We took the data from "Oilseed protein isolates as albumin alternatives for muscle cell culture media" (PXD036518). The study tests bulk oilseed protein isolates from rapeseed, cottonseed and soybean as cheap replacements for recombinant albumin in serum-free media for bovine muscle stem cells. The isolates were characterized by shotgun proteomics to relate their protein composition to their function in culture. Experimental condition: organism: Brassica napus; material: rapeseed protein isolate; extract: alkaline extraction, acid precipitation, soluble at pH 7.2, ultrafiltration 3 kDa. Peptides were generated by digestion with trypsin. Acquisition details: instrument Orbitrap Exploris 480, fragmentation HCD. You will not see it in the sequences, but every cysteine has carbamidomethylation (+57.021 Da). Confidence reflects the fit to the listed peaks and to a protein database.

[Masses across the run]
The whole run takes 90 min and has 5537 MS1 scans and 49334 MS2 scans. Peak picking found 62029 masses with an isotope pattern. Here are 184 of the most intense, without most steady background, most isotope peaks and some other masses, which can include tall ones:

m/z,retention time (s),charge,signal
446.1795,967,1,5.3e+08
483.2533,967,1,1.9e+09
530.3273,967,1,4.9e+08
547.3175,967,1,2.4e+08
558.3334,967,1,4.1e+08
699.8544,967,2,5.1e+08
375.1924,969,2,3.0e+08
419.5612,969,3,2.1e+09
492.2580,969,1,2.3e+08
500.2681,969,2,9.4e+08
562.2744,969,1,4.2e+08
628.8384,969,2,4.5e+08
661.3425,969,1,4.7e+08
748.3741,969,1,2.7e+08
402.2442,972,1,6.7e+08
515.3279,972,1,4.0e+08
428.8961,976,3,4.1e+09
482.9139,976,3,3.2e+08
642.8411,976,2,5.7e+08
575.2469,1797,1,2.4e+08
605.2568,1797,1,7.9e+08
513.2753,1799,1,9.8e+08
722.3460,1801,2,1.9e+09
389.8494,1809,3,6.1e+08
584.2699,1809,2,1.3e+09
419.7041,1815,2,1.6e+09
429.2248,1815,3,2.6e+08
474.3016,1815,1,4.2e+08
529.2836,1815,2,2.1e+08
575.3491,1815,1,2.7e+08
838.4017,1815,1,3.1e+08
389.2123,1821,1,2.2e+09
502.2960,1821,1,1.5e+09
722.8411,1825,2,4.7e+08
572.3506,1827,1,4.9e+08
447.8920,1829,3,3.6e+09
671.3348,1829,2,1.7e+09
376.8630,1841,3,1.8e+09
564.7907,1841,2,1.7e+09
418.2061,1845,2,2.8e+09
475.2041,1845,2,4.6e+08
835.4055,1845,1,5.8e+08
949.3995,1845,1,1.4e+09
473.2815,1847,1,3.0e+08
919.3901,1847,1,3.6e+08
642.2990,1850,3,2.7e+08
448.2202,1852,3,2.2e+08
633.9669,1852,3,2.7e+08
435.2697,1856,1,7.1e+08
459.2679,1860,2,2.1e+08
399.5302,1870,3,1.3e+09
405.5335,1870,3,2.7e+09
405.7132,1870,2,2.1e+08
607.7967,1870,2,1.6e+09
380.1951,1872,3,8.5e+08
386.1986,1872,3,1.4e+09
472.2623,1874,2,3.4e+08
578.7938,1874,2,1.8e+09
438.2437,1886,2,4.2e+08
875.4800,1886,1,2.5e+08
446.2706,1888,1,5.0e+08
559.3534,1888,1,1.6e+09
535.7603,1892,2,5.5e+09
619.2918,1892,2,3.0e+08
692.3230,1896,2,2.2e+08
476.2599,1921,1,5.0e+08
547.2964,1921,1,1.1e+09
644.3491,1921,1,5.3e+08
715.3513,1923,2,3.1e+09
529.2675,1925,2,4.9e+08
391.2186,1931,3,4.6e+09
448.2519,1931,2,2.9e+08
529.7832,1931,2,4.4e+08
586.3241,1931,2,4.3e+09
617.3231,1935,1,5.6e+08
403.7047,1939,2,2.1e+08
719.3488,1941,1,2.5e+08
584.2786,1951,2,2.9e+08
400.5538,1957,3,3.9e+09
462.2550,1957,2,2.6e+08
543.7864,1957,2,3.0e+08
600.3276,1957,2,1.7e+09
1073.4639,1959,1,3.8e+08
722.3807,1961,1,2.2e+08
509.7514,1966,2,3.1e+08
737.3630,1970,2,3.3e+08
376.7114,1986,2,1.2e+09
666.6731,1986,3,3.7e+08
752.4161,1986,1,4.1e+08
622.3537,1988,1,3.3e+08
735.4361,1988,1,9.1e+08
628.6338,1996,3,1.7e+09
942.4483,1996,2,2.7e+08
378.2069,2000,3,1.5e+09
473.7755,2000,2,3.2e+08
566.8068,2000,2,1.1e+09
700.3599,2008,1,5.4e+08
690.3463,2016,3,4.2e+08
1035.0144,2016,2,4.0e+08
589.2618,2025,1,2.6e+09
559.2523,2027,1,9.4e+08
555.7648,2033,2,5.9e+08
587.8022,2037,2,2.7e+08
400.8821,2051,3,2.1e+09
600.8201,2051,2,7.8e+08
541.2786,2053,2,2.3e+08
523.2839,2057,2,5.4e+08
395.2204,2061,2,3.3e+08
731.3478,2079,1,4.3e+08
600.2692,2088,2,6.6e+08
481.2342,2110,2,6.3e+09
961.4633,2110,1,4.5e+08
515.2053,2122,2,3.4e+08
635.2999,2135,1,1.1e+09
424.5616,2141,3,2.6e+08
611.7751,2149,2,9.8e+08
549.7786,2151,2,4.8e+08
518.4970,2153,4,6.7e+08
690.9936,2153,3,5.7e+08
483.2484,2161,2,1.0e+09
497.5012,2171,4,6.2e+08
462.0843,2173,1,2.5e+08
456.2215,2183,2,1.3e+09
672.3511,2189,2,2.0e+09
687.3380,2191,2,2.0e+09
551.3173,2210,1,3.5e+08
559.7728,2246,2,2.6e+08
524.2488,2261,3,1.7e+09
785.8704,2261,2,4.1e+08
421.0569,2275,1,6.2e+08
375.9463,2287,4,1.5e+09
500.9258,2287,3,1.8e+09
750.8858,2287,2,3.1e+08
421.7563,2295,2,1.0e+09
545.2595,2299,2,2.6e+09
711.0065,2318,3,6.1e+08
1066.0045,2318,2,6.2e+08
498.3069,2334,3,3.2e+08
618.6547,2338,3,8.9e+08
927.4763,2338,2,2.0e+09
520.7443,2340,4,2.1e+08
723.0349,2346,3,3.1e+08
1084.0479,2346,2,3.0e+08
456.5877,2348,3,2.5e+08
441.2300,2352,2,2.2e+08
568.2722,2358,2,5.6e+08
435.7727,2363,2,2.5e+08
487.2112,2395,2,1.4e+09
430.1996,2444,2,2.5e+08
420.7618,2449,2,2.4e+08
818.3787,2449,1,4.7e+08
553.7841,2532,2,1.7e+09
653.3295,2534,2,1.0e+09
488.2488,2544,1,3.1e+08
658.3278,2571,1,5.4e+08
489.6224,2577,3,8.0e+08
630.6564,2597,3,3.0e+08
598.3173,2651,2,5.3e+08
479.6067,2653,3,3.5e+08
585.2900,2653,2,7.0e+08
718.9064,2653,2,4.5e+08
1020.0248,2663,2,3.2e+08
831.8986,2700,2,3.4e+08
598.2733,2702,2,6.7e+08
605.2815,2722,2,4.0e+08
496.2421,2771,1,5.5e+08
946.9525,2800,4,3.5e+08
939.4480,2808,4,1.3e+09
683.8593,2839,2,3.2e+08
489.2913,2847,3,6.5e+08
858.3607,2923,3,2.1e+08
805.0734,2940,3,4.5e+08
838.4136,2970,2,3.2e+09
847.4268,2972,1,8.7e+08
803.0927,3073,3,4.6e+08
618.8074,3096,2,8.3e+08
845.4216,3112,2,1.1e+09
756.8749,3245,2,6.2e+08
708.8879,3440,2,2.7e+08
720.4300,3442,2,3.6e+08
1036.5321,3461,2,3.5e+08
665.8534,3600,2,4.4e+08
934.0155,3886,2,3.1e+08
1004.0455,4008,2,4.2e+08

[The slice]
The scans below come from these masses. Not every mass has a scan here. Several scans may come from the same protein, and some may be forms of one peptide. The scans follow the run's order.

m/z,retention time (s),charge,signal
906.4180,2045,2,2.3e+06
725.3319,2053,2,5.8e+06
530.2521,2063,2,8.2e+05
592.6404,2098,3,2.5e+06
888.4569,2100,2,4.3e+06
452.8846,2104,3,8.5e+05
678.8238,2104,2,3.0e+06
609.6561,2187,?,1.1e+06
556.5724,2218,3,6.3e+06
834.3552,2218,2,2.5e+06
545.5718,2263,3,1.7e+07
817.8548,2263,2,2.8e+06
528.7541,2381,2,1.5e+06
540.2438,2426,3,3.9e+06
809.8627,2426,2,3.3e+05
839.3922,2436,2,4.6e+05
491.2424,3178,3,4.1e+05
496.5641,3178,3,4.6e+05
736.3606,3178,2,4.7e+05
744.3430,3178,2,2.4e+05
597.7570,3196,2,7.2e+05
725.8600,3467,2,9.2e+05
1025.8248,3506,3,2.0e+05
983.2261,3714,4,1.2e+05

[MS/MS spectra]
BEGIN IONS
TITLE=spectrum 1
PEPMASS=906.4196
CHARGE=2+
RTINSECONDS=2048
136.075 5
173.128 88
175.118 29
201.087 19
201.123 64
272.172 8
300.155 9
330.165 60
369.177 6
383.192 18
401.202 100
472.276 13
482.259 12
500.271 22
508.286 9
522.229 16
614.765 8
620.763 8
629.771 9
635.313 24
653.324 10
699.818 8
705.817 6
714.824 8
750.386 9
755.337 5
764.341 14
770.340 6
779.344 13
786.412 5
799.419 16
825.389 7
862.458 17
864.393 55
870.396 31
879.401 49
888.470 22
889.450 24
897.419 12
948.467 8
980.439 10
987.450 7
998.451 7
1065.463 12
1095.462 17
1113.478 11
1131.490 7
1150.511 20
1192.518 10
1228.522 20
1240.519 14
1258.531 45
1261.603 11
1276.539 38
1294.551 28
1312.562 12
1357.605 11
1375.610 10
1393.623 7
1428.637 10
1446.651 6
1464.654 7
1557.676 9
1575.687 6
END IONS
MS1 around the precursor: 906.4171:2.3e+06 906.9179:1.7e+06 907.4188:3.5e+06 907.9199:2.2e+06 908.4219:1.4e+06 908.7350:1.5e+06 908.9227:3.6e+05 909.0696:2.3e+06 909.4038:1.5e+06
Peak identities: none made
Match: unknown

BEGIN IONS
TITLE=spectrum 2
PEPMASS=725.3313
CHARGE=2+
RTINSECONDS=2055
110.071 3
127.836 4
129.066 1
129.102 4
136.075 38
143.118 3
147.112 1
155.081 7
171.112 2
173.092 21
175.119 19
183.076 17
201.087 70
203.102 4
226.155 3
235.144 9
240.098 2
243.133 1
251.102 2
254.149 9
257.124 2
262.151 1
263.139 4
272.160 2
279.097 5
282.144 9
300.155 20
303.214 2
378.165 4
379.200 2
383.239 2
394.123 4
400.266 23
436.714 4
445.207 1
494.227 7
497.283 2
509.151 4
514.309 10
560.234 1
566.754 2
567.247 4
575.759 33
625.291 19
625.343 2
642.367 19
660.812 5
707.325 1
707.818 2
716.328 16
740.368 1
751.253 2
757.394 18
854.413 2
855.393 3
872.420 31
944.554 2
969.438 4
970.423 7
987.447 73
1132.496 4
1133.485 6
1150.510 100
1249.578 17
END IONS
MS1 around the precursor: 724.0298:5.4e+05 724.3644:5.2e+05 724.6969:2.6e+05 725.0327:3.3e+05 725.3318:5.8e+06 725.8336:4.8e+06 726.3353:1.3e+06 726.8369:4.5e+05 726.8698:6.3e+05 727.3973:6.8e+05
Peak identities:
175.119 y1 +R
303.214 y2 +K
400.266 y3 +P
514.309 y4 +N
642.367 y5 +Q
757.394 y6 +D
379.200 y6++
872.420 y7 +D
436.714 y7++
987.447 y8 +D
494.227 y8++
1150.510 y9 +Y
575.759 y9++
1249.578 y10 +V
625.291 y10++
660.812 y11++ +A
201.087 b2 +EA
300.155 b3 +V
383.239 y3-NH3
497.283 y4-NH3
625.343 y5-NH3
740.368 y6-NH3
854.413 y7-H2O
855.393 y7-NH3
969.438 y8-H2O
970.423 y8-NH3
1132.496 y9-H2O
1133.485 y9-NH3
566.754 y9-H2O++
567.247 y9-NH3++
183.076 b2-H2O
282.144 b3-H2O
445.207 b4-H2O
560.234 b5-H2O
173.092 a2
272.160 a3
716.328 precursor-H2O++
143.118 internal-AV-CO
171.112 internal-AV
226.155 internal-PK
235.144 internal-VY-CO
251.102 internal-YD-CO
263.139 internal-VY
279.097 internal-YD
378.165 internal-VYD
394.123 internal-YDD
509.151 internal-YDDD
136.075 imm Y
Match: EAVYDDDQNPKR (99%)
From: a variant or close relative of Jacalin-type lectin domain-containing protein (HID58_002894, A0ABQ8ENJ6)

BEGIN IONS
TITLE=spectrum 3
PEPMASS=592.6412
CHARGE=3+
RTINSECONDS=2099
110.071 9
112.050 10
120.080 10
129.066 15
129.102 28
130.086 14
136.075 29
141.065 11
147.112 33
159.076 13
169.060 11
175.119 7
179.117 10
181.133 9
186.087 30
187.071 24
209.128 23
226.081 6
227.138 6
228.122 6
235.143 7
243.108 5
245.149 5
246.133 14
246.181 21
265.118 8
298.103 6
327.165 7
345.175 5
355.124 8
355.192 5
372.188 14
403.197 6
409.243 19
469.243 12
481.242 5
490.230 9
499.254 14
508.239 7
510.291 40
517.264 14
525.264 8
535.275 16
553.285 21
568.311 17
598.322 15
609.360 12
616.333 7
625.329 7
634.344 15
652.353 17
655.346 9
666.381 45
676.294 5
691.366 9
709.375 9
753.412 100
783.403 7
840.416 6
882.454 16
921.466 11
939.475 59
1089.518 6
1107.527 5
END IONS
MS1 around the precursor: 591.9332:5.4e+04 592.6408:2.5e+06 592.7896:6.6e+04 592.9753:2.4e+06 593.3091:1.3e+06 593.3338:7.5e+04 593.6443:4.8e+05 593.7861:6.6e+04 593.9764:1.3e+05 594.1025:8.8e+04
Peak identities:
147.112 y1 +K
246.181 y2 +V
409.243 y3 +Y
510.291 y4 +T
609.360 y5 +V
666.381 y6 +G
753.412 y7 +S
882.454 y8 +E
939.475 y9 +G
553.285 b3 +K[+162.0528]VY
652.353 b4 +V
709.375 b5 +G
355.192 b5++
129.102 y1-H2O
130.086 y1-NH3
921.466 y9-H2O
525.264 y10-H2O++
1107.527 y11-NH3
535.275 b3-H2O
634.344 b4-H2O
691.366 b5-H2O
159.076 internal-GE-CO
169.060 internal-GE-H2O
186.087 internal-GQ
187.071 internal-GE
243.108 internal-GQG
265.118 internal-TY
345.175 internal-SGVT
136.075 imm Y
Match: K[+162.0528]VYVGQGESGVTYVK (85%) / none of these (15%)
From: a variant or close relative of Jacalin-type lectin domain-containing protein (HID58_002894, A0ABQ8ENJ6)

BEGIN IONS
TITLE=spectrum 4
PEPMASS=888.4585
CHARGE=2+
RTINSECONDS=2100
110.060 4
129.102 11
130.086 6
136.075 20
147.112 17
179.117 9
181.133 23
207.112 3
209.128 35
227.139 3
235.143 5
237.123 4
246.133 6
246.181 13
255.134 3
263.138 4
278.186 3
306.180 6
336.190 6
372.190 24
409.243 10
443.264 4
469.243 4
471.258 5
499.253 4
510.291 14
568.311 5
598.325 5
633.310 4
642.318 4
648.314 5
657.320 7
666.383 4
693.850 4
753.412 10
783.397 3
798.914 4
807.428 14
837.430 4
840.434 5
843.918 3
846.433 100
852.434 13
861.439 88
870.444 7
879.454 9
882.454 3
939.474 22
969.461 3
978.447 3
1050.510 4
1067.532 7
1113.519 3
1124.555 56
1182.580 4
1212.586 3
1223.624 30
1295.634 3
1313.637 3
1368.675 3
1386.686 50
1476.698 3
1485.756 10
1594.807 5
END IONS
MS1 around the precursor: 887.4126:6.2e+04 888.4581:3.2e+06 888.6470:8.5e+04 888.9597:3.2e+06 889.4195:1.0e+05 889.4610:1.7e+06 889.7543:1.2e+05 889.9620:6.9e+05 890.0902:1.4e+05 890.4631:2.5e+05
Same neutral mass as scan 3, in a different charge state and at about the same time. The peaks in common include that scan's y1, y2, y3, y4, y6, y7, y8 and y9.
Peak identities:
147.112 y1 +K
246.181 y2 +V
409.243 y3 +Y
510.291 y4 +T
666.383 y6 +GV
753.412 y7 +S
882.454 y8 +E
939.474 y9 +G
1067.532 y10 +Q
1124.555 y11 +G
1223.624 y12 +V
1386.686 y13 +Y
693.850 y13++
1485.756 y14 +V
837.430 b6
129.102 y1-H2O
130.086 y1-NH3
1050.510 y10-NH3
1368.675 y13-H2O
879.454 precursor-H2O++
136.075 imm Y
Match: K[+162.0528]VYVGQGESGVTYVK (90%)
From: a variant or close relative of Jacalin-type lectin domain-containing protein (HID58_002894, A0ABQ8ENJ6)

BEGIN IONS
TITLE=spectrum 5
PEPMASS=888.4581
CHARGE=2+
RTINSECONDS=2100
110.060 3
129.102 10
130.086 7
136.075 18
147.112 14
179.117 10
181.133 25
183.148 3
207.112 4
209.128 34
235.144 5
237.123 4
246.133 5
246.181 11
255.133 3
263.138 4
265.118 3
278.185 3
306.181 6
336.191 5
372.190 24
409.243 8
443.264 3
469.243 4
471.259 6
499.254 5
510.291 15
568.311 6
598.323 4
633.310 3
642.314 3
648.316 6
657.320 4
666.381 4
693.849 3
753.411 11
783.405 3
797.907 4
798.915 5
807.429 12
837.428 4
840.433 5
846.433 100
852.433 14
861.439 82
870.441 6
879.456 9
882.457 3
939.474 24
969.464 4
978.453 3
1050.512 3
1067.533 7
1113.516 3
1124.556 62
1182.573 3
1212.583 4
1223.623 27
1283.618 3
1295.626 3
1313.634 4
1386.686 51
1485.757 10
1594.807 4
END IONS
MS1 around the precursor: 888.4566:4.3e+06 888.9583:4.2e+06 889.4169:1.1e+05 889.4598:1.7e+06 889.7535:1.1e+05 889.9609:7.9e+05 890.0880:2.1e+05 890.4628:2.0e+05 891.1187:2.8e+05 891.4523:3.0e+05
Same neutral mass as scan 3, at another charge and at about the same time. The peaks in common include scan 3's y1, y2, y3, y4, y6, y7, y8 and y9.
Peak identities:
147.112 y1 +K
246.181 y2 +V
409.243 y3 +Y
510.291 y4 +T
666.381 y6 +GV
753.411 y7 +S
882.457 y8 +E
939.474 y9 +G
1067.533 y10 +Q
1124.556 y11 +G
1223.623 y12 +V
1386.686 y13 +Y
693.849 y13++
1485.757 y14 +V
837.428 b6
129.102 y1-H2O
130.086 y1-NH3
1050.512 y10-NH3
879.456 precursor-H2O++
136.075 imm Y
Match: K[+162.0528]VYVGQGESGVTYVK (90%)
From: a variant or close relative of Jacalin-type lectin domain-containing protein (HID58_002894, A0ABQ8ENJ6)

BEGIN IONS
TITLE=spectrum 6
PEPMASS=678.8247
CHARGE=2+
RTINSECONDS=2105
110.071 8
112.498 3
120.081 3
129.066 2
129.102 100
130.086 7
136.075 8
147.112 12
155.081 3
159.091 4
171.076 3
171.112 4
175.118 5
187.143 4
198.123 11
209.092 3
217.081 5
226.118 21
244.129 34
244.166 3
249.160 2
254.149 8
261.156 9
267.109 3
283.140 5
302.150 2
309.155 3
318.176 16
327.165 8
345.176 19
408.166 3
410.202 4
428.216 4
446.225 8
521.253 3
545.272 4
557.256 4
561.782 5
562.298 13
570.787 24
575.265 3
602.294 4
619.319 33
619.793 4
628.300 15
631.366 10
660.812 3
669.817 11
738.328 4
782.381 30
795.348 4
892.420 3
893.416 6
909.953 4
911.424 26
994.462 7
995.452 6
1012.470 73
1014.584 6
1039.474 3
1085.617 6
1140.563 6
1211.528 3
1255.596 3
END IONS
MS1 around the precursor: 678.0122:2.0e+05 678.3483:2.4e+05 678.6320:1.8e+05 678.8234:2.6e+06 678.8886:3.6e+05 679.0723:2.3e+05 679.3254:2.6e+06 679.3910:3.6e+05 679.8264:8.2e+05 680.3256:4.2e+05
Peak identities:
147.112 y1 +K
261.156 y2 +N
318.176 y3 +G
562.298 y5 +PF
619.319 y6 +G
782.381 y7 +Y
911.424 y8 +E
1012.470 y9 +T
1140.563 y10 +K
570.787 y10++
1255.596 y11 +N[+0.9840]
628.300 y11++
217.081 b2 +TN[+0.9840]
345.176 b3 +K
446.225 b4 +T
575.265 b5 +E
738.328 b6 +Y
795.348 b7 +G
1039.474 b9 +PF
129.102 y1-H2O
130.086 y1-NH3
244.129 y2-NH3
545.272 y5-NH3
602.294 y6-NH3
893.416 y8-H2O
994.462 y9-H2O
995.452 y9-NH3
561.782 y10-H2O++
619.793 y11-NH3++
327.165 b3-H2O
428.216 b4-H2O
557.256 b5-H2O
669.817 precursor-H2O++
155.081 internal-GP
302.150 internal-GPF
120.081 imm F
136.075 imm Y
Match: TN[+0.9840]KTEYGPFGNK (99%)
From: a variant or close relative of Jacalin-type lectin domain-containing protein (HID58_002894, A0ABQ8ENJ6)

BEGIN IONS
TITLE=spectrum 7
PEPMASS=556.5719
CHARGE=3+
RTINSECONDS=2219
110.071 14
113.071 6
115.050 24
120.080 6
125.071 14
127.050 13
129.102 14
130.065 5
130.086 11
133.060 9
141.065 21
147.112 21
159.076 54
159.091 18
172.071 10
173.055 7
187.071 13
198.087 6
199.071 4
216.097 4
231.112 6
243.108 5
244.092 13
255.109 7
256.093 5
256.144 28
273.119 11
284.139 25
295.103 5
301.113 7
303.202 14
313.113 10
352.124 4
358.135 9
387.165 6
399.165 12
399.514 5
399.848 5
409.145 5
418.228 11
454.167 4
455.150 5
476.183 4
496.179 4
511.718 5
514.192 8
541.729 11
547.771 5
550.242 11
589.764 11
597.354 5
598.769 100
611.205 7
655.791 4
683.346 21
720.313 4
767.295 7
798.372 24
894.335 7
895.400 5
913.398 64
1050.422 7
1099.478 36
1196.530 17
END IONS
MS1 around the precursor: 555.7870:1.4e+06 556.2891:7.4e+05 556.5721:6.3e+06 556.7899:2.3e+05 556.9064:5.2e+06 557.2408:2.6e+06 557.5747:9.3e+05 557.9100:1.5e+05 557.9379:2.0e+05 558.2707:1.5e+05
Peak identities:
147.112 y1 +K
303.202 y3 +GV
418.228 y4 +D
683.346 y7 +GAH
798.372 y8 +D
913.398 y9 +D
1099.478 y10 +W
550.242 y10++
1196.530 y11 +P
598.769 y11++
655.791 y12++ +N
115.050 b2 +GG
301.113 b4 +N[+0.9840]A
358.135 b5 +G
129.102 y1-H2O
130.086 y1-NH3
541.729 y10-NH3++
589.764 y11-H2O++
454.167 b6-H2O
455.150 b6-NH3
273.119 a4
159.076 internal-N[+0.9840]A-CO
172.071 internal-GN
173.055 internal-GN[+0.9840]
187.071 internal-N[+0.9840]A
243.108 internal-AGN
244.092 internal-GN[+0.9840]A
256.144 internal-PW-CO
284.139 internal-PW
399.165 internal-PWD
514.192 internal-PWDD
110.071 imm H
159.091 imm W
Match: GGN[+0.9840]AGNPWDDGAHDGVK (85%) / none of these (15%)
From: a variant or close relative of Jacalin-type lectin domain-containing protein (HID58_002894, A0ABQ8ENJ6)

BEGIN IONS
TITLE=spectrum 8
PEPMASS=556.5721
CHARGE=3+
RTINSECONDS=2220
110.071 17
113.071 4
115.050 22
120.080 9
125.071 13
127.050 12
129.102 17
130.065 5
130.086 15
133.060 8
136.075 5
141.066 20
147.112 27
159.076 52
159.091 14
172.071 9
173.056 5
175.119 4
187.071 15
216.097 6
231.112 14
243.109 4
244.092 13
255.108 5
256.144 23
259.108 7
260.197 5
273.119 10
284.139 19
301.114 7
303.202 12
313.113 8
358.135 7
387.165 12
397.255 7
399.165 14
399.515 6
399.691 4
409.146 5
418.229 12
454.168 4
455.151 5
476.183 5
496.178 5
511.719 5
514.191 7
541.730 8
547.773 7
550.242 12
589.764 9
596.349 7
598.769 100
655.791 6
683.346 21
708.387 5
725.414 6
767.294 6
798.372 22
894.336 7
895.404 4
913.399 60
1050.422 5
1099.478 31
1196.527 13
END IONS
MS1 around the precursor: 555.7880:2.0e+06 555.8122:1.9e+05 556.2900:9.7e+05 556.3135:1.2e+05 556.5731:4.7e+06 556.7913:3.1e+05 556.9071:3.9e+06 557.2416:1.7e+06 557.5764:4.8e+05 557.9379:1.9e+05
Same precursor as scan 7 and at about the same time. Recurring here: scan 7's y7, y8, y9, y10, y10++, y11, y11++ and y12++.
Peak identities:
147.112 y1 +K
303.202 y3 +GV
418.229 y4 +D
683.346 y7 +GAH
798.372 y8 +D
399.691 y8++
913.399 y9 +D
1099.478 y10 +W
550.242 y10++
1196.527 y11 +P
598.769 y11++
655.791 y12++ +N
115.050 b2 +GG
301.114 b4 +N[+0.9840]A
358.135 b5 +G
129.102 y1-H2O
130.086 y1-NH3
541.730 y10-NH3++
589.764 y11-H2O++
454.168 b6-H2O
455.151 b6-NH3
273.119 a4
159.076 internal-N[+0.9840]A-CO
172.071 internal-GN
173.056 internal-GN[+0.9840]
187.071 internal-N[+0.9840]A
243.109 internal-AGN
244.092 internal-GN[+0.9840]A
256.144 internal-PW-CO
284.139 internal-PW
399.165 internal-PWD
514.191 internal-PWDD
110.071 imm H
159.091 imm W
Match: GGN[+0.9840]AGNPWDDGAHDGVK (95%)
From: a variant or close relative of Jacalin-type lectin domain-containing protein (HID58_002894, A0ABQ8ENJ6)

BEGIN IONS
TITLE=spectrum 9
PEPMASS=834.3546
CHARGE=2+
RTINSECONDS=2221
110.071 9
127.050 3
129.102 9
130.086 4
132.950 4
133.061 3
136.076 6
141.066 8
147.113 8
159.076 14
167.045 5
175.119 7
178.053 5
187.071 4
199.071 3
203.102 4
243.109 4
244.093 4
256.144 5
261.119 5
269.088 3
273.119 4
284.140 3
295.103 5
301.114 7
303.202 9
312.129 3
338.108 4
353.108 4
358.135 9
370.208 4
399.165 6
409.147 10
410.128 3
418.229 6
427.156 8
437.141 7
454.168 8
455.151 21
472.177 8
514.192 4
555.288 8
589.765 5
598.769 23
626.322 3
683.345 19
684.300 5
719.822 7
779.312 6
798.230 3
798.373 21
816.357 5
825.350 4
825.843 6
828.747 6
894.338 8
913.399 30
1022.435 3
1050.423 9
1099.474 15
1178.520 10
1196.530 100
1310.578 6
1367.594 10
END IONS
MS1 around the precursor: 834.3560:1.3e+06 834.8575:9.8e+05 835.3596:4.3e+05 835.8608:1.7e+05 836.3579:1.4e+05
Same neutral mass as scan 8, in a different charge state and at about the same time. The peaks in common include that scan's y3, y4, y7, y8, y9, y10, y11 and y11++.
Peak identities:
147.113 y1 +K
303.202 y3 +GV
418.229 y4 +D
555.288 y5 +H
626.322 y6 +A
683.345 y7 +G
798.373 y8 +D
913.399 y9 +D
1099.474 y10 +W
1196.530 y11 +P
598.769 y11++
1310.578 y12 +N
1367.594 y13 +G
684.300 y13++
719.822 y14++ +A
301.114 b4
358.135 b5 +G
472.177 b6 +N
129.102 y1-H2O
130.086 y1-NH3
1178.520 y11-H2O
589.765 y11-H2O++
454.168 b6-H2O
455.151 b6-NH3
273.119 a4
825.350 precursor-H2O++
825.843 precursor-NH3++
159.076 internal-N[+0.9840]A-CO
187.071 internal-N[+0.9840]A
243.109 internal-AGN
244.093 internal-GN[+0.9840]A
256.144 internal-PW-CO
284.140 internal-PW
399.165 internal-PWD
514.192 internal-PWDD
110.071 imm H
Match: GGN[+0.9840]AGNPWDDGAHDGVK (95%)
From: a variant or close relative of Jacalin-type lectin domain-containing protein (HID58_002894, A0ABQ8ENJ6)

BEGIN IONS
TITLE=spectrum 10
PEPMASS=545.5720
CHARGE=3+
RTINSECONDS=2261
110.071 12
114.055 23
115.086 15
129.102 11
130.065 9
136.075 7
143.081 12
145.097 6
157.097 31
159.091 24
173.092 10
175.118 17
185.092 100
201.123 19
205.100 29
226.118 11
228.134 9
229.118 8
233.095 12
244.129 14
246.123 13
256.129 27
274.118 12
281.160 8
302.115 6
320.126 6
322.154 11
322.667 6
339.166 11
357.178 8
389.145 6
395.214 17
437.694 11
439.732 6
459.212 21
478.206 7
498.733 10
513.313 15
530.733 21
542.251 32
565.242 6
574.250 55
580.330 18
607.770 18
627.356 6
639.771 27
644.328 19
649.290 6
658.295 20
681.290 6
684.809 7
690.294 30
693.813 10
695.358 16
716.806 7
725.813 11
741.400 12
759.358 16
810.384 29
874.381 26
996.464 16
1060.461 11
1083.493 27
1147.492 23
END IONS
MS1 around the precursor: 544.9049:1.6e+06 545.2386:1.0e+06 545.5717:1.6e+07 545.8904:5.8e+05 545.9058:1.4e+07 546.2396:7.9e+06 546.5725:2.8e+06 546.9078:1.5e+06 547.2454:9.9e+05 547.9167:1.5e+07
Peak identities:
175.118 y1 +R
322.154 y2 +M[+15.9949]
459.212 y3 +H
644.328 y5 +GK
322.667 y5++
759.358 y6 +D
874.381 y7 +D
437.694 y7++
1060.461 y8 +W
530.733 y8++
1147.492 y9 +S
574.250 y9++
639.771 y10++ +M
690.294 y11++ +T
725.813 y12++ +A
114.055 b1 +[+42.0106]-A
185.092 b2 +A
256.129 b3 +A
357.178 b4 +T
395.214 y3-CH4SO
580.330 y5-CH4SO
695.358 y6-CH4SO
810.384 y7-CH4SO
996.464 y8-CH4SO
498.733 y8-CH4SO++
1083.493 y9-CH4SO
542.251 y9-CH4SO++
565.242 y9-H2O++
607.770 y10-CH4SO++
658.295 y11-CH4SO++
681.290 y11-H2O++
693.813 y12-CH4SO++
716.806 y12-H2O++
339.166 b4-H2O
157.097 a2
228.134 a3
115.086 internal-AA-CO
143.081 internal-AA
145.097 internal-AT-CO
173.092 internal-AT
205.100 internal-TM-CO
226.118 internal-AAT-H2O
233.095 internal-TM
244.129 internal-AAT
246.123 internal-SW-CO
274.118 internal-SW
302.115 internal-WD
320.126 internal-TMS
389.145 internal-SWD
110.071 imm H
159.091 imm W
Match: [+42.0106]-AAATMSWDDGKHM[+15.9949]R (99%)
From: Jacalin-type lectin domain-containing protein (HID58_002894, A0ABQ8ENJ6)

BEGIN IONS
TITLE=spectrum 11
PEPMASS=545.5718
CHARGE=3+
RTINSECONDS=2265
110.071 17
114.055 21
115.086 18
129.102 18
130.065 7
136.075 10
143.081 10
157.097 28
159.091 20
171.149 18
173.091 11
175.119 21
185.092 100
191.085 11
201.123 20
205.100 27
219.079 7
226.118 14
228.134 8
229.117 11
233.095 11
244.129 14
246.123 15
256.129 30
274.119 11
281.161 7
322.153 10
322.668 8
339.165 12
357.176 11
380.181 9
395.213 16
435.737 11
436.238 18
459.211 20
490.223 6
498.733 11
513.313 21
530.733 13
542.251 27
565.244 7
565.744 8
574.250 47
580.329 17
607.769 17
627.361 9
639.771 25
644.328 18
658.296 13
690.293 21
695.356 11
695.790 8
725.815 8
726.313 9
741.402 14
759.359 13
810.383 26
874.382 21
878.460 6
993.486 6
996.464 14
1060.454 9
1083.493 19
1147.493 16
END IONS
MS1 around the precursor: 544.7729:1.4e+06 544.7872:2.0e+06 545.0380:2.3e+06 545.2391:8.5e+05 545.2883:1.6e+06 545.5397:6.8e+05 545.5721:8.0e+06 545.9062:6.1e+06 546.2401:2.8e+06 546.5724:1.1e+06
Same precursor as scan 10 and at about the same time. Recurring here: scan 10's y7, y8, y8++, y9, y9++, y10++, y11++ and y12++.
Peak identities:
175.119 y1 +R
322.153 y2 +M[+15.9949]
459.211 y3 +H
644.328 y5 +GK
322.668 y5++
759.359 y6 +D
380.181 y6++
874.382 y7 +D
1060.454 y8 +W
530.733 y8++
1147.493 y9 +S
574.250 y9++
639.771 y10++ +M
690.293 y11++ +T
725.815 y12++ +A
114.055 b1 +[+42.0106]-A
185.092 b2 +A
256.129 b3 +A
357.176 b4 +T
395.213 y3-CH4SO
580.329 y5-CH4SO
695.356 y6-CH4SO
810.383 y7-CH4SO
996.464 y8-CH4SO
498.733 y8-CH4SO++
1083.493 y9-CH4SO
542.251 y9-CH4SO++
565.244 y9-H2O++
607.769 y10-CH4SO++
658.296 y11-CH4SO++
339.165 b4-H2O
157.097 a2
228.134 a3
115.086 internal-AA-CO
143.081 internal-AA
173.091 internal-AT
191.085 internal-MS-CO
205.100 internal-TM-CO
219.079 internal-MS
226.118 internal-AAT-H2O
233.095 internal-TM
244.129 internal-AAT
246.123 internal-SW-CO
274.119 internal-SW
110.071 imm H
159.091 imm W
565.744 y9-H2O++ M+1
726.313 y12++ M+1
Match: [+42.0106]-AAATMSWDDGKHM[+15.9949]R (99%)
From: Jacalin-type lectin domain-containing protein (HID58_002894, A0ABQ8ENJ6)

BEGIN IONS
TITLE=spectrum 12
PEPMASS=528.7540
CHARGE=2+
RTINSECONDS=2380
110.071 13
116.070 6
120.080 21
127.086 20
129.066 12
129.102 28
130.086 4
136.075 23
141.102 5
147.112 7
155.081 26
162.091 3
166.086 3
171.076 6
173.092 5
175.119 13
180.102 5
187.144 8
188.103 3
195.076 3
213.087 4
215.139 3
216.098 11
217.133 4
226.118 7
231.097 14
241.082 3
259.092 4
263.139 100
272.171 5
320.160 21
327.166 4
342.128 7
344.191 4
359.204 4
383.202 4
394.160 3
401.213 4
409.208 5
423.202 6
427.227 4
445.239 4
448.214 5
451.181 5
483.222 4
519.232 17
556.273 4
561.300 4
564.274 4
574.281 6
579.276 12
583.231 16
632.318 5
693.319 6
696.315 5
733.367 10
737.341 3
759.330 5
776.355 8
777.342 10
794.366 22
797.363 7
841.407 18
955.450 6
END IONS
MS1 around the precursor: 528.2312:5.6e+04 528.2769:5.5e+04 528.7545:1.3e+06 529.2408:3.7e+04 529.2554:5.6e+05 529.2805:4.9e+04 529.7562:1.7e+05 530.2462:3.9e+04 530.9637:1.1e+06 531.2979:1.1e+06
Peak identities:
166.086 y1 +F
263.139 y2 +P
320.160 y3 +G
483.222 y4 +Y
841.407 y7 +KTE
955.450 y8 +N
216.098 b2 +TN
344.191 b3 +K
445.239 b4 +T
574.281 b5 +E
737.341 b6 +Y
794.366 b7 +G
327.166 b3-NH3
427.227 b4-H2O
556.273 b5-H2O
776.355 b7-H2O
777.342 b7-NH3
188.103 a2
127.086 internal-GP-CO
155.081 internal-GP
213.087 internal-TE-H2O
231.097 internal-TE
394.160 internal-TEY
451.181 internal-TEYG
120.080 imm F
136.075 imm Y
Match: TNKTEYGPF (99%)
From: a variant or close relative of Jacalin-type lectin domain-containing protein (HID58_002894, A0ABQ8ENJ6)

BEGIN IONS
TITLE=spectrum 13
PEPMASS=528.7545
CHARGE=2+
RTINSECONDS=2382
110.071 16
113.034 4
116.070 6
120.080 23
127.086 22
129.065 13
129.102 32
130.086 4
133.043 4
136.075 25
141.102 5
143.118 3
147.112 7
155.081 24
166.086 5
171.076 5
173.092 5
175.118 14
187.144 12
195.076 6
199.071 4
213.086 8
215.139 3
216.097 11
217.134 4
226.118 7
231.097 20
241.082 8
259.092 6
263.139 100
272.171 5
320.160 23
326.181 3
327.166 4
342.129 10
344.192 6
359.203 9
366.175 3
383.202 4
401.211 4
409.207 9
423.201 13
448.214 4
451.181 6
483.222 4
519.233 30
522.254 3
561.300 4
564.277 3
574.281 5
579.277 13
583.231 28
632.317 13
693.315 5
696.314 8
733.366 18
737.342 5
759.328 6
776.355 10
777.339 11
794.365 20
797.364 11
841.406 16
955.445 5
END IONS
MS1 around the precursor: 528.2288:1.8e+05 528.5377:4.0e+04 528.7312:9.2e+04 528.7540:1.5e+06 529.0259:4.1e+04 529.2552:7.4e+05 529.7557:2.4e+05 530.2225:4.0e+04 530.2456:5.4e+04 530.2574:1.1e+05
The same precursor as scan 12 and at about the same time. Recurring here: that scan's b6, b7, y1, y2, y3, y4, y7 and y8.
Peak identities:
166.086 y1 +F
263.139 y2 +P
320.160 y3 +G
483.222 y4 +Y
841.406 y7 +KTE
955.445 y8 +N
216.097 b2 +TN
344.192 b3 +K
574.281 b5 +TE
737.342 b6 +Y
794.365 b7 +G
199.071 b2-NH3
326.181 b3-H2O
327.166 b3-NH3
776.355 b7-H2O
777.339 b7-NH3
451.181 internal-TEYG
522.254 internal-KTEY
120.080 imm F
136.075 imm Y
Match: TNKTEYGPF (99%)
From: a variant or close relative of Jacalin-type lectin domain-containing protein (HID58_002894, A0ABQ8ENJ6)

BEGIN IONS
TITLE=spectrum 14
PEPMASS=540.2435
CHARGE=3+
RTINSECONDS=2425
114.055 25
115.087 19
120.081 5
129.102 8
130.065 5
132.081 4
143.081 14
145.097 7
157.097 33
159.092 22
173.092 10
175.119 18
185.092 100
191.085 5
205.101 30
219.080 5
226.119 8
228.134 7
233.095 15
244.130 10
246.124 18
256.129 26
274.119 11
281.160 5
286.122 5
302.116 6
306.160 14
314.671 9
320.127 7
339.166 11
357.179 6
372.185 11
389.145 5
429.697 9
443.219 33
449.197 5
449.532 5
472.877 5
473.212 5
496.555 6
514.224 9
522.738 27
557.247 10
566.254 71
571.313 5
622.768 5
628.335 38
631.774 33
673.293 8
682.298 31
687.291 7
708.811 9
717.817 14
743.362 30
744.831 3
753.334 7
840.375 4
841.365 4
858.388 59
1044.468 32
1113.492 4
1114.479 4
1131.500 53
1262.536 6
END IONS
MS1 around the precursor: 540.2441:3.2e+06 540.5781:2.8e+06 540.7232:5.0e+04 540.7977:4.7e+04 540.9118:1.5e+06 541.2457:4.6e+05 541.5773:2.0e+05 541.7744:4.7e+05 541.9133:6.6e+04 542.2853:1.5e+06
Compared with scan 11, this peptide measures about 15.98 Da lighter. Recurring here: scan 11's b1, b2, b3, b4 and y1. Moved by the same mass, divided by the ion's charge: that scan's y2 to 306.160, y3 to 443.219, y5 to 628.335, y5++ to 314.671, y6 to 743.362.
Peak identities:
175.119 y1 +R
306.160 y2 +M
443.219 y3 +H
571.313 y4 +K
628.335 y5 +G
314.671 y5++
743.362 y6 +D
372.185 y6++
858.388 y7 +D
429.697 y7++
1044.468 y8 +W
522.738 y8++
1131.500 y9 +S
566.254 y9++
1262.536 y10 +M
631.774 y10++
682.298 y11++ +T
717.817 y12++ +A
753.334 y13++ +A
114.055 b1 +[+42.0106]-A
185.092 b2 +A
256.129 b3 +A
357.179 b4 +T
840.375 y7-H2O
841.365 y7-NH3
514.224 y8-NH3++
1113.492 y9-H2O
1114.479 y9-NH3
622.768 y10-H2O++
673.293 y11-H2O++
708.811 y12-H2O++
339.166 b4-H2O
157.097 a2
228.134 a3
115.087 internal-AA-CO
143.081 internal-AA
145.097 internal-AT-CO
173.092 internal-AT
191.085 internal-MS-CO
205.101 internal-TM-CO
219.080 internal-MS
226.119 internal-AAT-H2O
233.095 internal-TM
244.130 internal-AAT
246.124 internal-SW-CO
274.119 internal-SW
302.116 internal-WD
320.127 internal-TMS
389.145 internal-SWD
159.092 imm W
Match: [+42.0106]-AAATMSWDDGKHMR (99%)
From: Jacalin-type lectin domain-containing protein (HID58_002894, A0ABQ8ENJ6)

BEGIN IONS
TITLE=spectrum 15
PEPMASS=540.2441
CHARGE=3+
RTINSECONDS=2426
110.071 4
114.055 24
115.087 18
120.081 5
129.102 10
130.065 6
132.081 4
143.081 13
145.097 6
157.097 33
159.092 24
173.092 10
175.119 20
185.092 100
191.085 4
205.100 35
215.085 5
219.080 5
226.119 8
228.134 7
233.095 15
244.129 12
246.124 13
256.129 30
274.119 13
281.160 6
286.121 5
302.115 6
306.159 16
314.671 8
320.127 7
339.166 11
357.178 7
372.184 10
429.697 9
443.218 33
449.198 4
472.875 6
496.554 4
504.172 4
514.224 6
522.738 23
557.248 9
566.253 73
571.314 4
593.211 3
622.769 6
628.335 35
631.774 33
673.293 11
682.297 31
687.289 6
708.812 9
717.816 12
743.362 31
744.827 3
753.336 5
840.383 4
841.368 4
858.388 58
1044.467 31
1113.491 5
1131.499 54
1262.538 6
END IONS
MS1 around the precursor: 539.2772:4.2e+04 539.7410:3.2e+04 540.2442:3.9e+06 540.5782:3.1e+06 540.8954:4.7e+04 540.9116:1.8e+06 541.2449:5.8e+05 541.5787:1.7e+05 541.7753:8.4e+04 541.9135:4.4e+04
Same precursor as scan 14 and at about the same time. The peaks in common include scan 14's y8++, y9, y9++, y10, y10++, y11++, y12++ and y13++.
Peak identities:
175.119 y1 +R
306.159 y2 +M
443.218 y3 +H
571.314 y4 +K
628.335 y5 +G
314.671 y5++
743.362 y6 +D
372.184 y6++
858.388 y7 +D
429.697 y7++
1044.467 y8 +W
522.738 y8++
1131.499 y9 +S
566.253 y9++
1262.538 y10 +M
631.774 y10++
682.297 y11++ +T
717.816 y12++ +A
753.336 y13++ +A
114.055 b1 +[+42.0106]-A
185.092 b2 +A
256.129 b3 +A
357.178 b4 +T
840.383 y7-H2O
841.368 y7-NH3
514.224 y8-NH3++
1113.491 y9-H2O
622.769 y10-H2O++
673.293 y11-H2O++
708.812 y12-H2O++
744.827 y13-NH3++
339.166 b4-H2O
157.097 a2
228.134 a3
115.087 internal-AA-CO
143.081 internal-AA
145.097 internal-AT-CO
173.092 internal-AT
191.085 internal-MS-CO
205.100 internal-TM-CO
215.085 internal-TM-H2O
219.080 internal-MS
226.119 internal-AAT-H2O
233.095 internal-TM
244.129 internal-AAT
246.124 internal-SW-CO
274.119 internal-SW
302.115 internal-WD
320.127 internal-TMS
504.172 internal-SWDD
110.071 imm H
159.092 imm W
Match: [+42.0106]-AAATMSWDDGKHMR (90%)
From: Jacalin-type lectin domain-containing protein (HID58_002894, A0ABQ8ENJ6)

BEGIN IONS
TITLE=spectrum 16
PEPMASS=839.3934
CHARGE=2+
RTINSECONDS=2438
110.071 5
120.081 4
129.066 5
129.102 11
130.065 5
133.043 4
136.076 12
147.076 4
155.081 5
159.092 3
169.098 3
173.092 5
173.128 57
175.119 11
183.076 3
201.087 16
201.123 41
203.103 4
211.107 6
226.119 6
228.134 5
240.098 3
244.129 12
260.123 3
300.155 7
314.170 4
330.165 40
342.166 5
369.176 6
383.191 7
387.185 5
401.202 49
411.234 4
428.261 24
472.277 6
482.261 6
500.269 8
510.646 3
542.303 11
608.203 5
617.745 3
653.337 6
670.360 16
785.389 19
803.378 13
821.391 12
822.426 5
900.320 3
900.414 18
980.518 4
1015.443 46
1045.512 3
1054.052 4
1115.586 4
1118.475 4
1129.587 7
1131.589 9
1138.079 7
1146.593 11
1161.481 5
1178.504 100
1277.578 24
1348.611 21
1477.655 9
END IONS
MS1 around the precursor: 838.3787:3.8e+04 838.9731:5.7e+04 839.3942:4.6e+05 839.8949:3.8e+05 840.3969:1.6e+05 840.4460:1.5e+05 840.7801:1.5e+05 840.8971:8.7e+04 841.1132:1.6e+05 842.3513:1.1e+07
Peak identities:
175.119 y1 +R
428.261 y3 +PK[+27.9949]
542.303 y4 +N
670.360 y5 +Q
785.389 y6 +D
900.414 y7 +D
1015.443 y8 +D
1178.504 y9 +Y
1277.578 y10 +V
1348.611 y11 +A
1477.655 y12 +E
201.123 b2 +SI
330.165 b3 +E
401.202 b4 +A
500.269 b5 +V
411.234 y3-NH3
653.337 y5-NH3
1161.481 y9-NH3
383.191 b4-H2O
482.261 b5-H2O
173.128 a2
472.277 a5
173.092 internal-EA-CO
183.076 internal-EA-H2O
201.087 internal-EA
300.155 internal-EAV
314.170 internal-IEA
136.076 imm Y
Match: SIEAVYDDDQNPK[+27.9949]R (90%)
From: a variant or close relative of Jacalin-type lectin domain-containing protein (HID58_002894, A0ABQ8ENJ6)

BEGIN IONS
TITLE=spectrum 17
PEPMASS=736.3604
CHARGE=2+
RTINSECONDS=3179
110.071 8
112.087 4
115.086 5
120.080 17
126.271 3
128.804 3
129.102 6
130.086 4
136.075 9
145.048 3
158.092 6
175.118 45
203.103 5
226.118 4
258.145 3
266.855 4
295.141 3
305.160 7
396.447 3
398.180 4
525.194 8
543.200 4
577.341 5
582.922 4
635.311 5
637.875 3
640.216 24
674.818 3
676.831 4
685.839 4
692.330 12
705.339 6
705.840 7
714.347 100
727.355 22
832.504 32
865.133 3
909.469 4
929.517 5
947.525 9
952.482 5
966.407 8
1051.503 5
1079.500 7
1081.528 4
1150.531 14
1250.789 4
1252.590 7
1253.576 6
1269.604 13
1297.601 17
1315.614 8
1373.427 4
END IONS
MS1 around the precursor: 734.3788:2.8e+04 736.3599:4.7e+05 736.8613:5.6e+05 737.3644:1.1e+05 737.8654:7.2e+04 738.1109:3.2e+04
Peak identities:
175.118 y1 +R
577.341 y5
832.504 y8 +AIA
947.525 y9 +D
1269.604 y12 +GNE[+21.9819]
635.311 y12++
685.839 y13++ +T
203.103 b2 +TT
525.194 b5 +GNE[+21.9819]
640.216 b6 +D
966.407 b10
1079.500 b11 +L
1150.531 b12 +A
1297.601 b13 +F
158.092 y1-NH3
305.160 y2-NH3
929.517 y9-H2O
1081.528 y10-NH3
1252.590 y12-NH3
676.831 y13-H2O++
1051.503 a11
727.355 precursor-H2O++
112.087 imm R-NH3
120.080 imm F
Match: TTGNEDAIAALAFR + a sodium ion in place of a proton (+21.982 Da) (site open) (90%)
From: a variant or close relative of Jacalin-type lectin domain-containing protein (HID58_002894, A0ABQ8ENJ6)

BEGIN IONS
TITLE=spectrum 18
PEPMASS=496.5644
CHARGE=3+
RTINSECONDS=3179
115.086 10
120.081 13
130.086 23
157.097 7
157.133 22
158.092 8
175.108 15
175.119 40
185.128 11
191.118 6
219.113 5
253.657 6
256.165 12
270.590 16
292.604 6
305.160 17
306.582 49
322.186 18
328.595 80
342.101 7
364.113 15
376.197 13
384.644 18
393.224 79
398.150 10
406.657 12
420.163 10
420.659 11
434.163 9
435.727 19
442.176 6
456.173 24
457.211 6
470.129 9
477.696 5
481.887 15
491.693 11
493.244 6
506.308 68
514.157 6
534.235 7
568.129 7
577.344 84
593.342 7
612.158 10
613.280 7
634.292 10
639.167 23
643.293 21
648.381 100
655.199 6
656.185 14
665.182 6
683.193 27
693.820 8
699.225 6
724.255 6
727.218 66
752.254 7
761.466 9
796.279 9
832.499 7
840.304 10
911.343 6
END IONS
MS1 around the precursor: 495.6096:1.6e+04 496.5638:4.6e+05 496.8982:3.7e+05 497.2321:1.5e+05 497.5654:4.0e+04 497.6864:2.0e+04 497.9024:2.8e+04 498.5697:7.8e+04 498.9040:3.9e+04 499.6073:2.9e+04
Against scan 17, the neutral mass is about 15.97 Da heavier. The peaks in common include that scan's y1, y5 and y8. Shifted by that mass, divided by the ion's charge: scan 17's b6 to 656.185, y12++ to 643.293, y13++ to 693.820.
Peak identities:
175.119 y1 +R
322.186 y2 +F
393.224 y3 +A
506.308 y4 +L
253.657 y4++
577.344 y5 +A
648.381 y6 +A
761.466 y7 +I
832.499 y8 +A
493.244 y9++ +D[+37.9469]
643.293 y12++ +GNE
693.820 y13++ +T
656.185 b6
727.218 b7 +A
840.304 b8 +I
911.343 b9 +A
158.092 y1-NH3
305.160 y2-NH3
376.197 y3-NH3
634.292 y12-H2O++
175.108 a2
699.225 a7
157.133 internal-AI-CO
185.128 internal-AI
191.118 internal-AF-CO
219.113 internal-AF
256.165 internal-AIA
120.081 imm F
Match: TTGNEDAIAALAFR + a calcium ion in place of two protons (+37.947 Da) (site open) (90%)
From: a variant or close relative of Jacalin-type lectin domain-containing protein (HID58_002894, A0ABQ8ENJ6)

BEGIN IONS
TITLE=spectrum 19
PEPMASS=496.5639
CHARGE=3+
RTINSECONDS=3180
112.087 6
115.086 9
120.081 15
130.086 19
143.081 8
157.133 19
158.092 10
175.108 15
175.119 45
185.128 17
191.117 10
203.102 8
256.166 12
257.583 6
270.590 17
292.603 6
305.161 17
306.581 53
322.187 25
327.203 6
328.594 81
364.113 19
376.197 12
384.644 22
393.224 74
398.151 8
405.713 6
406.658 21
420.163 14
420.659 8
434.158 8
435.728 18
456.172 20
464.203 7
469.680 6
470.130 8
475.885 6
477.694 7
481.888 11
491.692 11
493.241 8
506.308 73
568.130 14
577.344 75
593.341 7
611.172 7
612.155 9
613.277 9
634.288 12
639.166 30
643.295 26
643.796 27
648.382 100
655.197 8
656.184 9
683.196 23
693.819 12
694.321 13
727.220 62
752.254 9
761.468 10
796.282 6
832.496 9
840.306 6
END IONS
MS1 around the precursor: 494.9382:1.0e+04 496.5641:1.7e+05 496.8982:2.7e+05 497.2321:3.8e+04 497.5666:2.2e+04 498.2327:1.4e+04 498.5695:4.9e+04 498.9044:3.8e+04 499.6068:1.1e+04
Same precursor as scan 18 and at about the same time. Shared peaks include scan 18's y4, y5, y6, y7, y8, y9++, y12++ and y13++.
Peak identities:
175.119 y1 +R
322.187 y2 +F
393.224 y3 +A
506.308 y4 +L
577.344 y5 +A
648.382 y6 +A
761.468 y7 +I
832.496 y8 +A
493.241 y9++ +D[+37.9469]
643.295 y12++ +GNE
693.819 y13++ +T
203.102 b2 +TT
656.184 b6
727.220 b7 +A
840.306 b8 +I
158.092 y1-NH3
305.161 y2-NH3
376.197 y3-NH3
634.288 y12-H2O++
175.108 a2
115.086 internal-AA-CO
143.081 internal-AA
157.133 internal-AI-CO
185.128 internal-AI
256.166 internal-AIA
327.203 internal-AIAA
112.087 imm R-NH3
120.081 imm F
643.796 y12++ M+1
694.321 y13++ M+1
Match: TTGNEDAIAALAFR, carrying a calcium ion in place of two protons (+37.947 Da) at an undetermined site (90%)
From: a variant or close relative of Jacalin-type lectin domain-containing protein (HID58_002894, A0ABQ8ENJ6)

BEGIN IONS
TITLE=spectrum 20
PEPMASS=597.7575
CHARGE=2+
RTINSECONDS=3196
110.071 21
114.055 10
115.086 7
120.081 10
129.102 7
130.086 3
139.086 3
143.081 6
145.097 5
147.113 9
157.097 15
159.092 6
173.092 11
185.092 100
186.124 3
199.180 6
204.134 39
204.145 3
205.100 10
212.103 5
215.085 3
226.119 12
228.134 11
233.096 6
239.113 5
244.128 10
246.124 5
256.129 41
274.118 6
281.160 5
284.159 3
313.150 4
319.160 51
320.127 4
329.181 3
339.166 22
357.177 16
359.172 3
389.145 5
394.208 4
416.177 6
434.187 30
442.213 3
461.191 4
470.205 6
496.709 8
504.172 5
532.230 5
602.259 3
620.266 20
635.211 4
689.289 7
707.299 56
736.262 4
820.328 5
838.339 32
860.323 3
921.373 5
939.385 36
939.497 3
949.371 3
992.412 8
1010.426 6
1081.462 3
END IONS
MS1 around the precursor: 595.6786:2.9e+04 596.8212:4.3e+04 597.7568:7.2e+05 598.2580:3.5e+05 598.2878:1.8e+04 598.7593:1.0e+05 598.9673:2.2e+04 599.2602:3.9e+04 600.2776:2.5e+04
Against scan 14, this peptide measures about 424.21 Da lighter. Shared peaks include scan 14's b1, b2, b3 and b4. Moved by the same mass: that scan's y6 to 319.160 (y3 here), y7 to 434.187 (y4 here), y8 to 620.266 (y5 here), y9 to 707.299 (y6 here), y10 to 838.339 (y7 here).
Peak identities:
147.113 y1 +K
204.134 y2 +G
319.160 y3 +D
434.187 y4 +D
620.266 y5 +W
707.299 y6 +S
838.339 y7 +M
939.385 y8 +T
1010.426 y9 +A
1081.462 y10 +A
114.055 b1 +[+42.0106]-A
185.092 b2 +A
256.129 b3 +A
357.177 b4 +T
129.102 y1-H2O
130.086 y1-NH3
186.124 y2-H2O
416.177 y4-H2O
602.259 y5-H2O
689.289 y6-H2O
820.328 y7-H2O
921.373 y8-H2O
461.191 y8-H2O++
992.412 y9-H2O
496.709 y9-H2O++
532.230 y10-H2O++
339.166 b4-H2O
157.097 a2
228.134 a3
329.181 a4
115.086 internal-AA-CO
143.081 internal-AA
145.097 internal-AT-CO
173.092 internal-AT
205.100 internal-TM-CO
215.085 internal-TM-H2O
226.119 internal-AAT-H2O
233.096 internal-TM
244.128 internal-AAT
246.124 internal-SW-CO
274.118 internal-SW
320.127 internal-TMS
389.145 internal-SWD
504.172 internal-SWDD
159.092 imm W
Match: [+42.0106]-AAATMSWDDGK (99%)
From: Jacalin-type lectin domain-containing protein (HID58_002894, A0ABQ8ENJ6)

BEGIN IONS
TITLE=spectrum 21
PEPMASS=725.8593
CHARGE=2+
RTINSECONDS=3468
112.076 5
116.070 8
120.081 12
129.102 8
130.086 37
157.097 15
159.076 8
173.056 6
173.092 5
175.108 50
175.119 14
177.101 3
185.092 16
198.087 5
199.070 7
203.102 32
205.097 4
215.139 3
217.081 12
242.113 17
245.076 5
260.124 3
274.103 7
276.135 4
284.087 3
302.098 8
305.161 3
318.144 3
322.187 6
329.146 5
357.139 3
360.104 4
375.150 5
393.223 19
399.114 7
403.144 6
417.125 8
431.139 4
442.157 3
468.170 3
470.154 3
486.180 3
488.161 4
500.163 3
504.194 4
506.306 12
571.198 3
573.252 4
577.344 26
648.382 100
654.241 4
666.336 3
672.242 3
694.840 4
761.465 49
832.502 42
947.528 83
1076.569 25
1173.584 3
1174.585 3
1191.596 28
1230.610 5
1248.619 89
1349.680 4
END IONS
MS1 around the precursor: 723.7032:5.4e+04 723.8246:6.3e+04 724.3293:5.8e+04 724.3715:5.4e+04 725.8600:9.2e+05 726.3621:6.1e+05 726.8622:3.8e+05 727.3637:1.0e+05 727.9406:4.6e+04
Compared with scan 17, the neutral mass is about 21.00 Da lighter. Shared peaks include scan 17's b2, y1, y5, y8 and y9. Shifted by that mass: scan 17's b5 to 504.194, y12 to 1248.619.
Peak identities:
175.119 y1 +R
322.187 y2 +F
393.223 y3 +A
506.306 y4 +L
577.344 y5 +A
648.382 y6 +A
761.465 y7 +I
832.502 y8 +A
947.528 y9 +D
1076.569 y10 +E
1191.596 y11 +N[+0.9840]
1248.619 y12 +G
203.102 b2 +TT
260.124 b3 +G
375.150 b4 +N[+0.9840]
504.194 b5 +E
305.161 y2-NH3
1173.584 y11-H2O
1230.610 y12-H2O
666.336 y13-H2O++
185.092 b2-H2O
242.113 b3-H2O
357.139 b4-H2O
486.180 b5-H2O
672.242 b7-H2O
175.108 a2
159.076 internal-TG
173.056 internal-GN[+0.9840]
217.081 internal-N[+0.9840]E-CO
245.076 internal-N[+0.9840]E
274.103 internal-TGN[+0.9840]
284.087 internal-GN[+0.9840]E-H2O
302.098 internal-GN[+0.9840]E
360.104 internal-N[+0.9840]ED
403.144 internal-TGN[+0.9840]E
417.125 internal-GN[+0.9840]ED
431.139 internal-N[+0.9840]EDA
120.081 imm F
1174.585 y11-H2O M+1
Match: TTGN[+0.9840]EDAIAALAFR (99%)
From: a variant or close relative of Jacalin-type lectin domain-containing protein (HID58_002894, A0ABQ8ENJ6)

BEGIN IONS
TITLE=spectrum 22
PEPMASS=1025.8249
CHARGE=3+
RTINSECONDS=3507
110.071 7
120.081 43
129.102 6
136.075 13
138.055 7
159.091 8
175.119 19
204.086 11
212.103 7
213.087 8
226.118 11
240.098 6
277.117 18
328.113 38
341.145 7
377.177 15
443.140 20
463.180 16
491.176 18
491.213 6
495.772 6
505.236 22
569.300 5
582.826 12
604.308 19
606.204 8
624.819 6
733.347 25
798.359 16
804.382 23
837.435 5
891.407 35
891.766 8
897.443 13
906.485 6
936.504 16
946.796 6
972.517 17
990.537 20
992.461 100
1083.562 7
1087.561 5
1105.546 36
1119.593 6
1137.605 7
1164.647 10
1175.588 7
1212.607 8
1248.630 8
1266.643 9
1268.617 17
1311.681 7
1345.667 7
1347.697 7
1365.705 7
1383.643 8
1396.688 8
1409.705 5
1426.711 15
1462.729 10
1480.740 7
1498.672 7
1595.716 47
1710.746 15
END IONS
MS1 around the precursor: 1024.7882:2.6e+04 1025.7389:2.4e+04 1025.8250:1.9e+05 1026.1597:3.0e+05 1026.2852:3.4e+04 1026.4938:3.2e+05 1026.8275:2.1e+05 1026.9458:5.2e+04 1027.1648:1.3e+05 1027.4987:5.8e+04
Peak identities: none made
Match: unidentified

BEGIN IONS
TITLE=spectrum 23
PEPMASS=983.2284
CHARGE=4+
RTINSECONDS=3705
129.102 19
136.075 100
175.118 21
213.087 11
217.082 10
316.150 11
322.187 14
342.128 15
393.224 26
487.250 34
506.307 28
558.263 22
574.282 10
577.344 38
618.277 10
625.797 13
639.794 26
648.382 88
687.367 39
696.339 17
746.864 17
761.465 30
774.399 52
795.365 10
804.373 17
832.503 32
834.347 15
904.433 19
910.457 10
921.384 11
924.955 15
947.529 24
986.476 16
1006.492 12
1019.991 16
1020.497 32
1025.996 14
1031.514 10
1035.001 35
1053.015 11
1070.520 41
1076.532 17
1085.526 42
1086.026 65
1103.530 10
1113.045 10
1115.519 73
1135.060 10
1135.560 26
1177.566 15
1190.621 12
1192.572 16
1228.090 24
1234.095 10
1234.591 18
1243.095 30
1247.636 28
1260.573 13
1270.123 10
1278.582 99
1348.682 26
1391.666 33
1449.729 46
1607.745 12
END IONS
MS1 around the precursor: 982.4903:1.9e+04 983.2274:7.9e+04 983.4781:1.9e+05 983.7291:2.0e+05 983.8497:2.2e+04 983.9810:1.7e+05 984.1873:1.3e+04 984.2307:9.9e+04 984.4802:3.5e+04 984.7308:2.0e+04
Relative to scan 18, the neutral mass is about 2442.21 Da heavier. Shared peaks include scan 18's y1, y2, y3, y4, y5, y6, y7 and y8.
Peak identities:
175.118 y1 +R
322.187 y2 +F
393.224 y3 +A
506.307 y4 +L
577.344 y5 +A
648.382 y6 +A
761.465 y7 +I
832.503 y8 +A
947.529 y9 +D
1190.621 y11 +NE
1247.636 y12 +G
1348.682 y13 +T
1449.729 y14 +T
487.250 b5
574.282 b6 +S
687.367 b7 +L
774.399 b8 +S
986.476 b10 +PD
1115.519 b11 +E
558.263 b11++
1278.582 b12 +Y
639.794 b12++
1391.666 b13 +I
696.339 b13++
746.864 b14++ +T
1607.745 b15 +D
804.373 b15++
904.433 b17++ +VT
1053.015 y18-H2O++
1103.530 y19-H2O++
1260.573 b12-H2O
795.365 b15-H2O++
213.087 internal-PD
217.082 internal-TD
316.150 internal-TDV
342.128 internal-PDE
618.277 internal-PDEYI
136.075 imm Y
Match: KSDGVSLSPDEYITDVTGYYK[+162.0528]TTGNEDAIAALAFR (85%) / none of these (15%)
From: a variant or close relative of Jacalin-type lectin domain-containing protein (HID58_002894, A0ABQ8ENJ6)

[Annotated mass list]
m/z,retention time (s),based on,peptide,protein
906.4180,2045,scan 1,unlabelled,-
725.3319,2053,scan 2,EAVYDDDQNPKR,a variant or close relative of Jacalin-type lectin domain-containing protein (A0ABQ8ENJ6)
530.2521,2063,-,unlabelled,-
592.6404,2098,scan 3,K[+162.0528]VYVGQGESGVTYVK,a variant or close relative of Jacalin-type lectin domain-containing protein (A0ABQ8ENJ6)
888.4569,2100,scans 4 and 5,K[+162.0528]VYVGQGESGVTYVK,a variant or close relative of Jacalin-type lectin domain-containing protein (A0ABQ8ENJ6)
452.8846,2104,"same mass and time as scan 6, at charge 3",TN[+0.9840]KTEYGPFGNK,a variant or close relative of Jacalin-type lectin domain-containing protein (A0ABQ8ENJ6)
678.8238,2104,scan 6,TN[+0.9840]KTEYGPFGNK,a variant or close relative of Jacalin-type lectin domain-containing protein (A0ABQ8ENJ6)
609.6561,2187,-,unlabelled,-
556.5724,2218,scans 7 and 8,GGN[+0.9840]AGNPWDDGAHDGVK,a variant or close relative of Jacalin-type lectin domain-containing protein (A0ABQ8ENJ6)
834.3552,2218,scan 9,GGN[+0.9840]AGNPWDDGAHDGVK,a variant or close relative of Jacalin-type lectin domain-containing protein (A0ABQ8ENJ6)
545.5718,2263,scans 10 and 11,[+42.0106]-AAATMSWDDGKHM[+15.9949]R,Jacalin-type lectin domain-containing protein (A0ABQ8ENJ6)
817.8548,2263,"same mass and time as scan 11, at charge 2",[+42.0106]-AAATMSWDDGKHM[+15.9949]R,Jacalin-type lectin domain-containing protein (A0ABQ8ENJ6)
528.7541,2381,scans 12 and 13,TNKTEYGPF,a variant or close relative of Jacalin-type lectin domain-containing protein (A0ABQ8ENJ6)
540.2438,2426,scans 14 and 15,[+42.0106]-AAATMSWDDGKHMR,Jacalin-type lectin domain-containing protein (A0ABQ8ENJ6)
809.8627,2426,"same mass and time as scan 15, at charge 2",[+42.0106]-AAATMSWDDGKHMR,Jacalin-type lectin domain-containing protein (A0ABQ8ENJ6)
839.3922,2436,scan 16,SIEAVYDDDQNPK[+27.9949]R,a variant or close relative of Jacalin-type lectin domain-containing protein (A0ABQ8ENJ6)
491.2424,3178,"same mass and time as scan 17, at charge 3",TTGNEDAIAALAFR + a sodium ion in place of a proton (+21.982 Da) (site open),a variant or close relative of Jacalin-type lectin domain-containing protein (A0ABQ8ENJ6)
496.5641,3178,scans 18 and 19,"TTGNEDAIAALAFR, carrying a calcium ion in place of two protons (+37.947 Da) at an undetermined site",a variant or close relative of Jacalin-type lectin domain-containing protein (A0ABQ8ENJ6)
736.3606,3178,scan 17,TTGNEDAIAALAFR + a sodium ion in place of a proton (+21.982 Da) (site open),a variant or close relative of Jacalin-type lectin domain-containing protein (A0ABQ8ENJ6)
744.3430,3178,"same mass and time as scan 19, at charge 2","TTGNEDAIAALAFR plus a calcium ion in place of two protons (+37.947 Da), site not determined",a variant or close relative of Jacalin-type lectin domain-containing protein (A0ABQ8ENJ6)
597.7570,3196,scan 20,[+42.0106]-AAATMSWDDGK,Jacalin-type lectin domain-containing protein (A0ABQ8ENJ6)
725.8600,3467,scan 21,TTGN[+0.9840]EDAIAALAFR,a variant or close relative of Jacalin-type lectin domain-containing protein (A0ABQ8ENJ6)
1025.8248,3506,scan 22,unlabelled,-
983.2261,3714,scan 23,KSDGVSLSPDEYITDVTGYYK[+162.0528]TTGNEDAIAALAFR,a variant or close relative of Jacalin-type lectin domain-containing protein (A0ABQ8ENJ6)

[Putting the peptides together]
- Scans 2, 3, 4, 5, 6, 7, 8, 9, 10, 11, 12, 13, 14, 15, 16, 17, 18, 19, 20, 21 and 23: 10 peptides of Jacalin-type lectin domain-containing protein (HID58_002894, A0ABQ8ENJ6) or of its close relatives.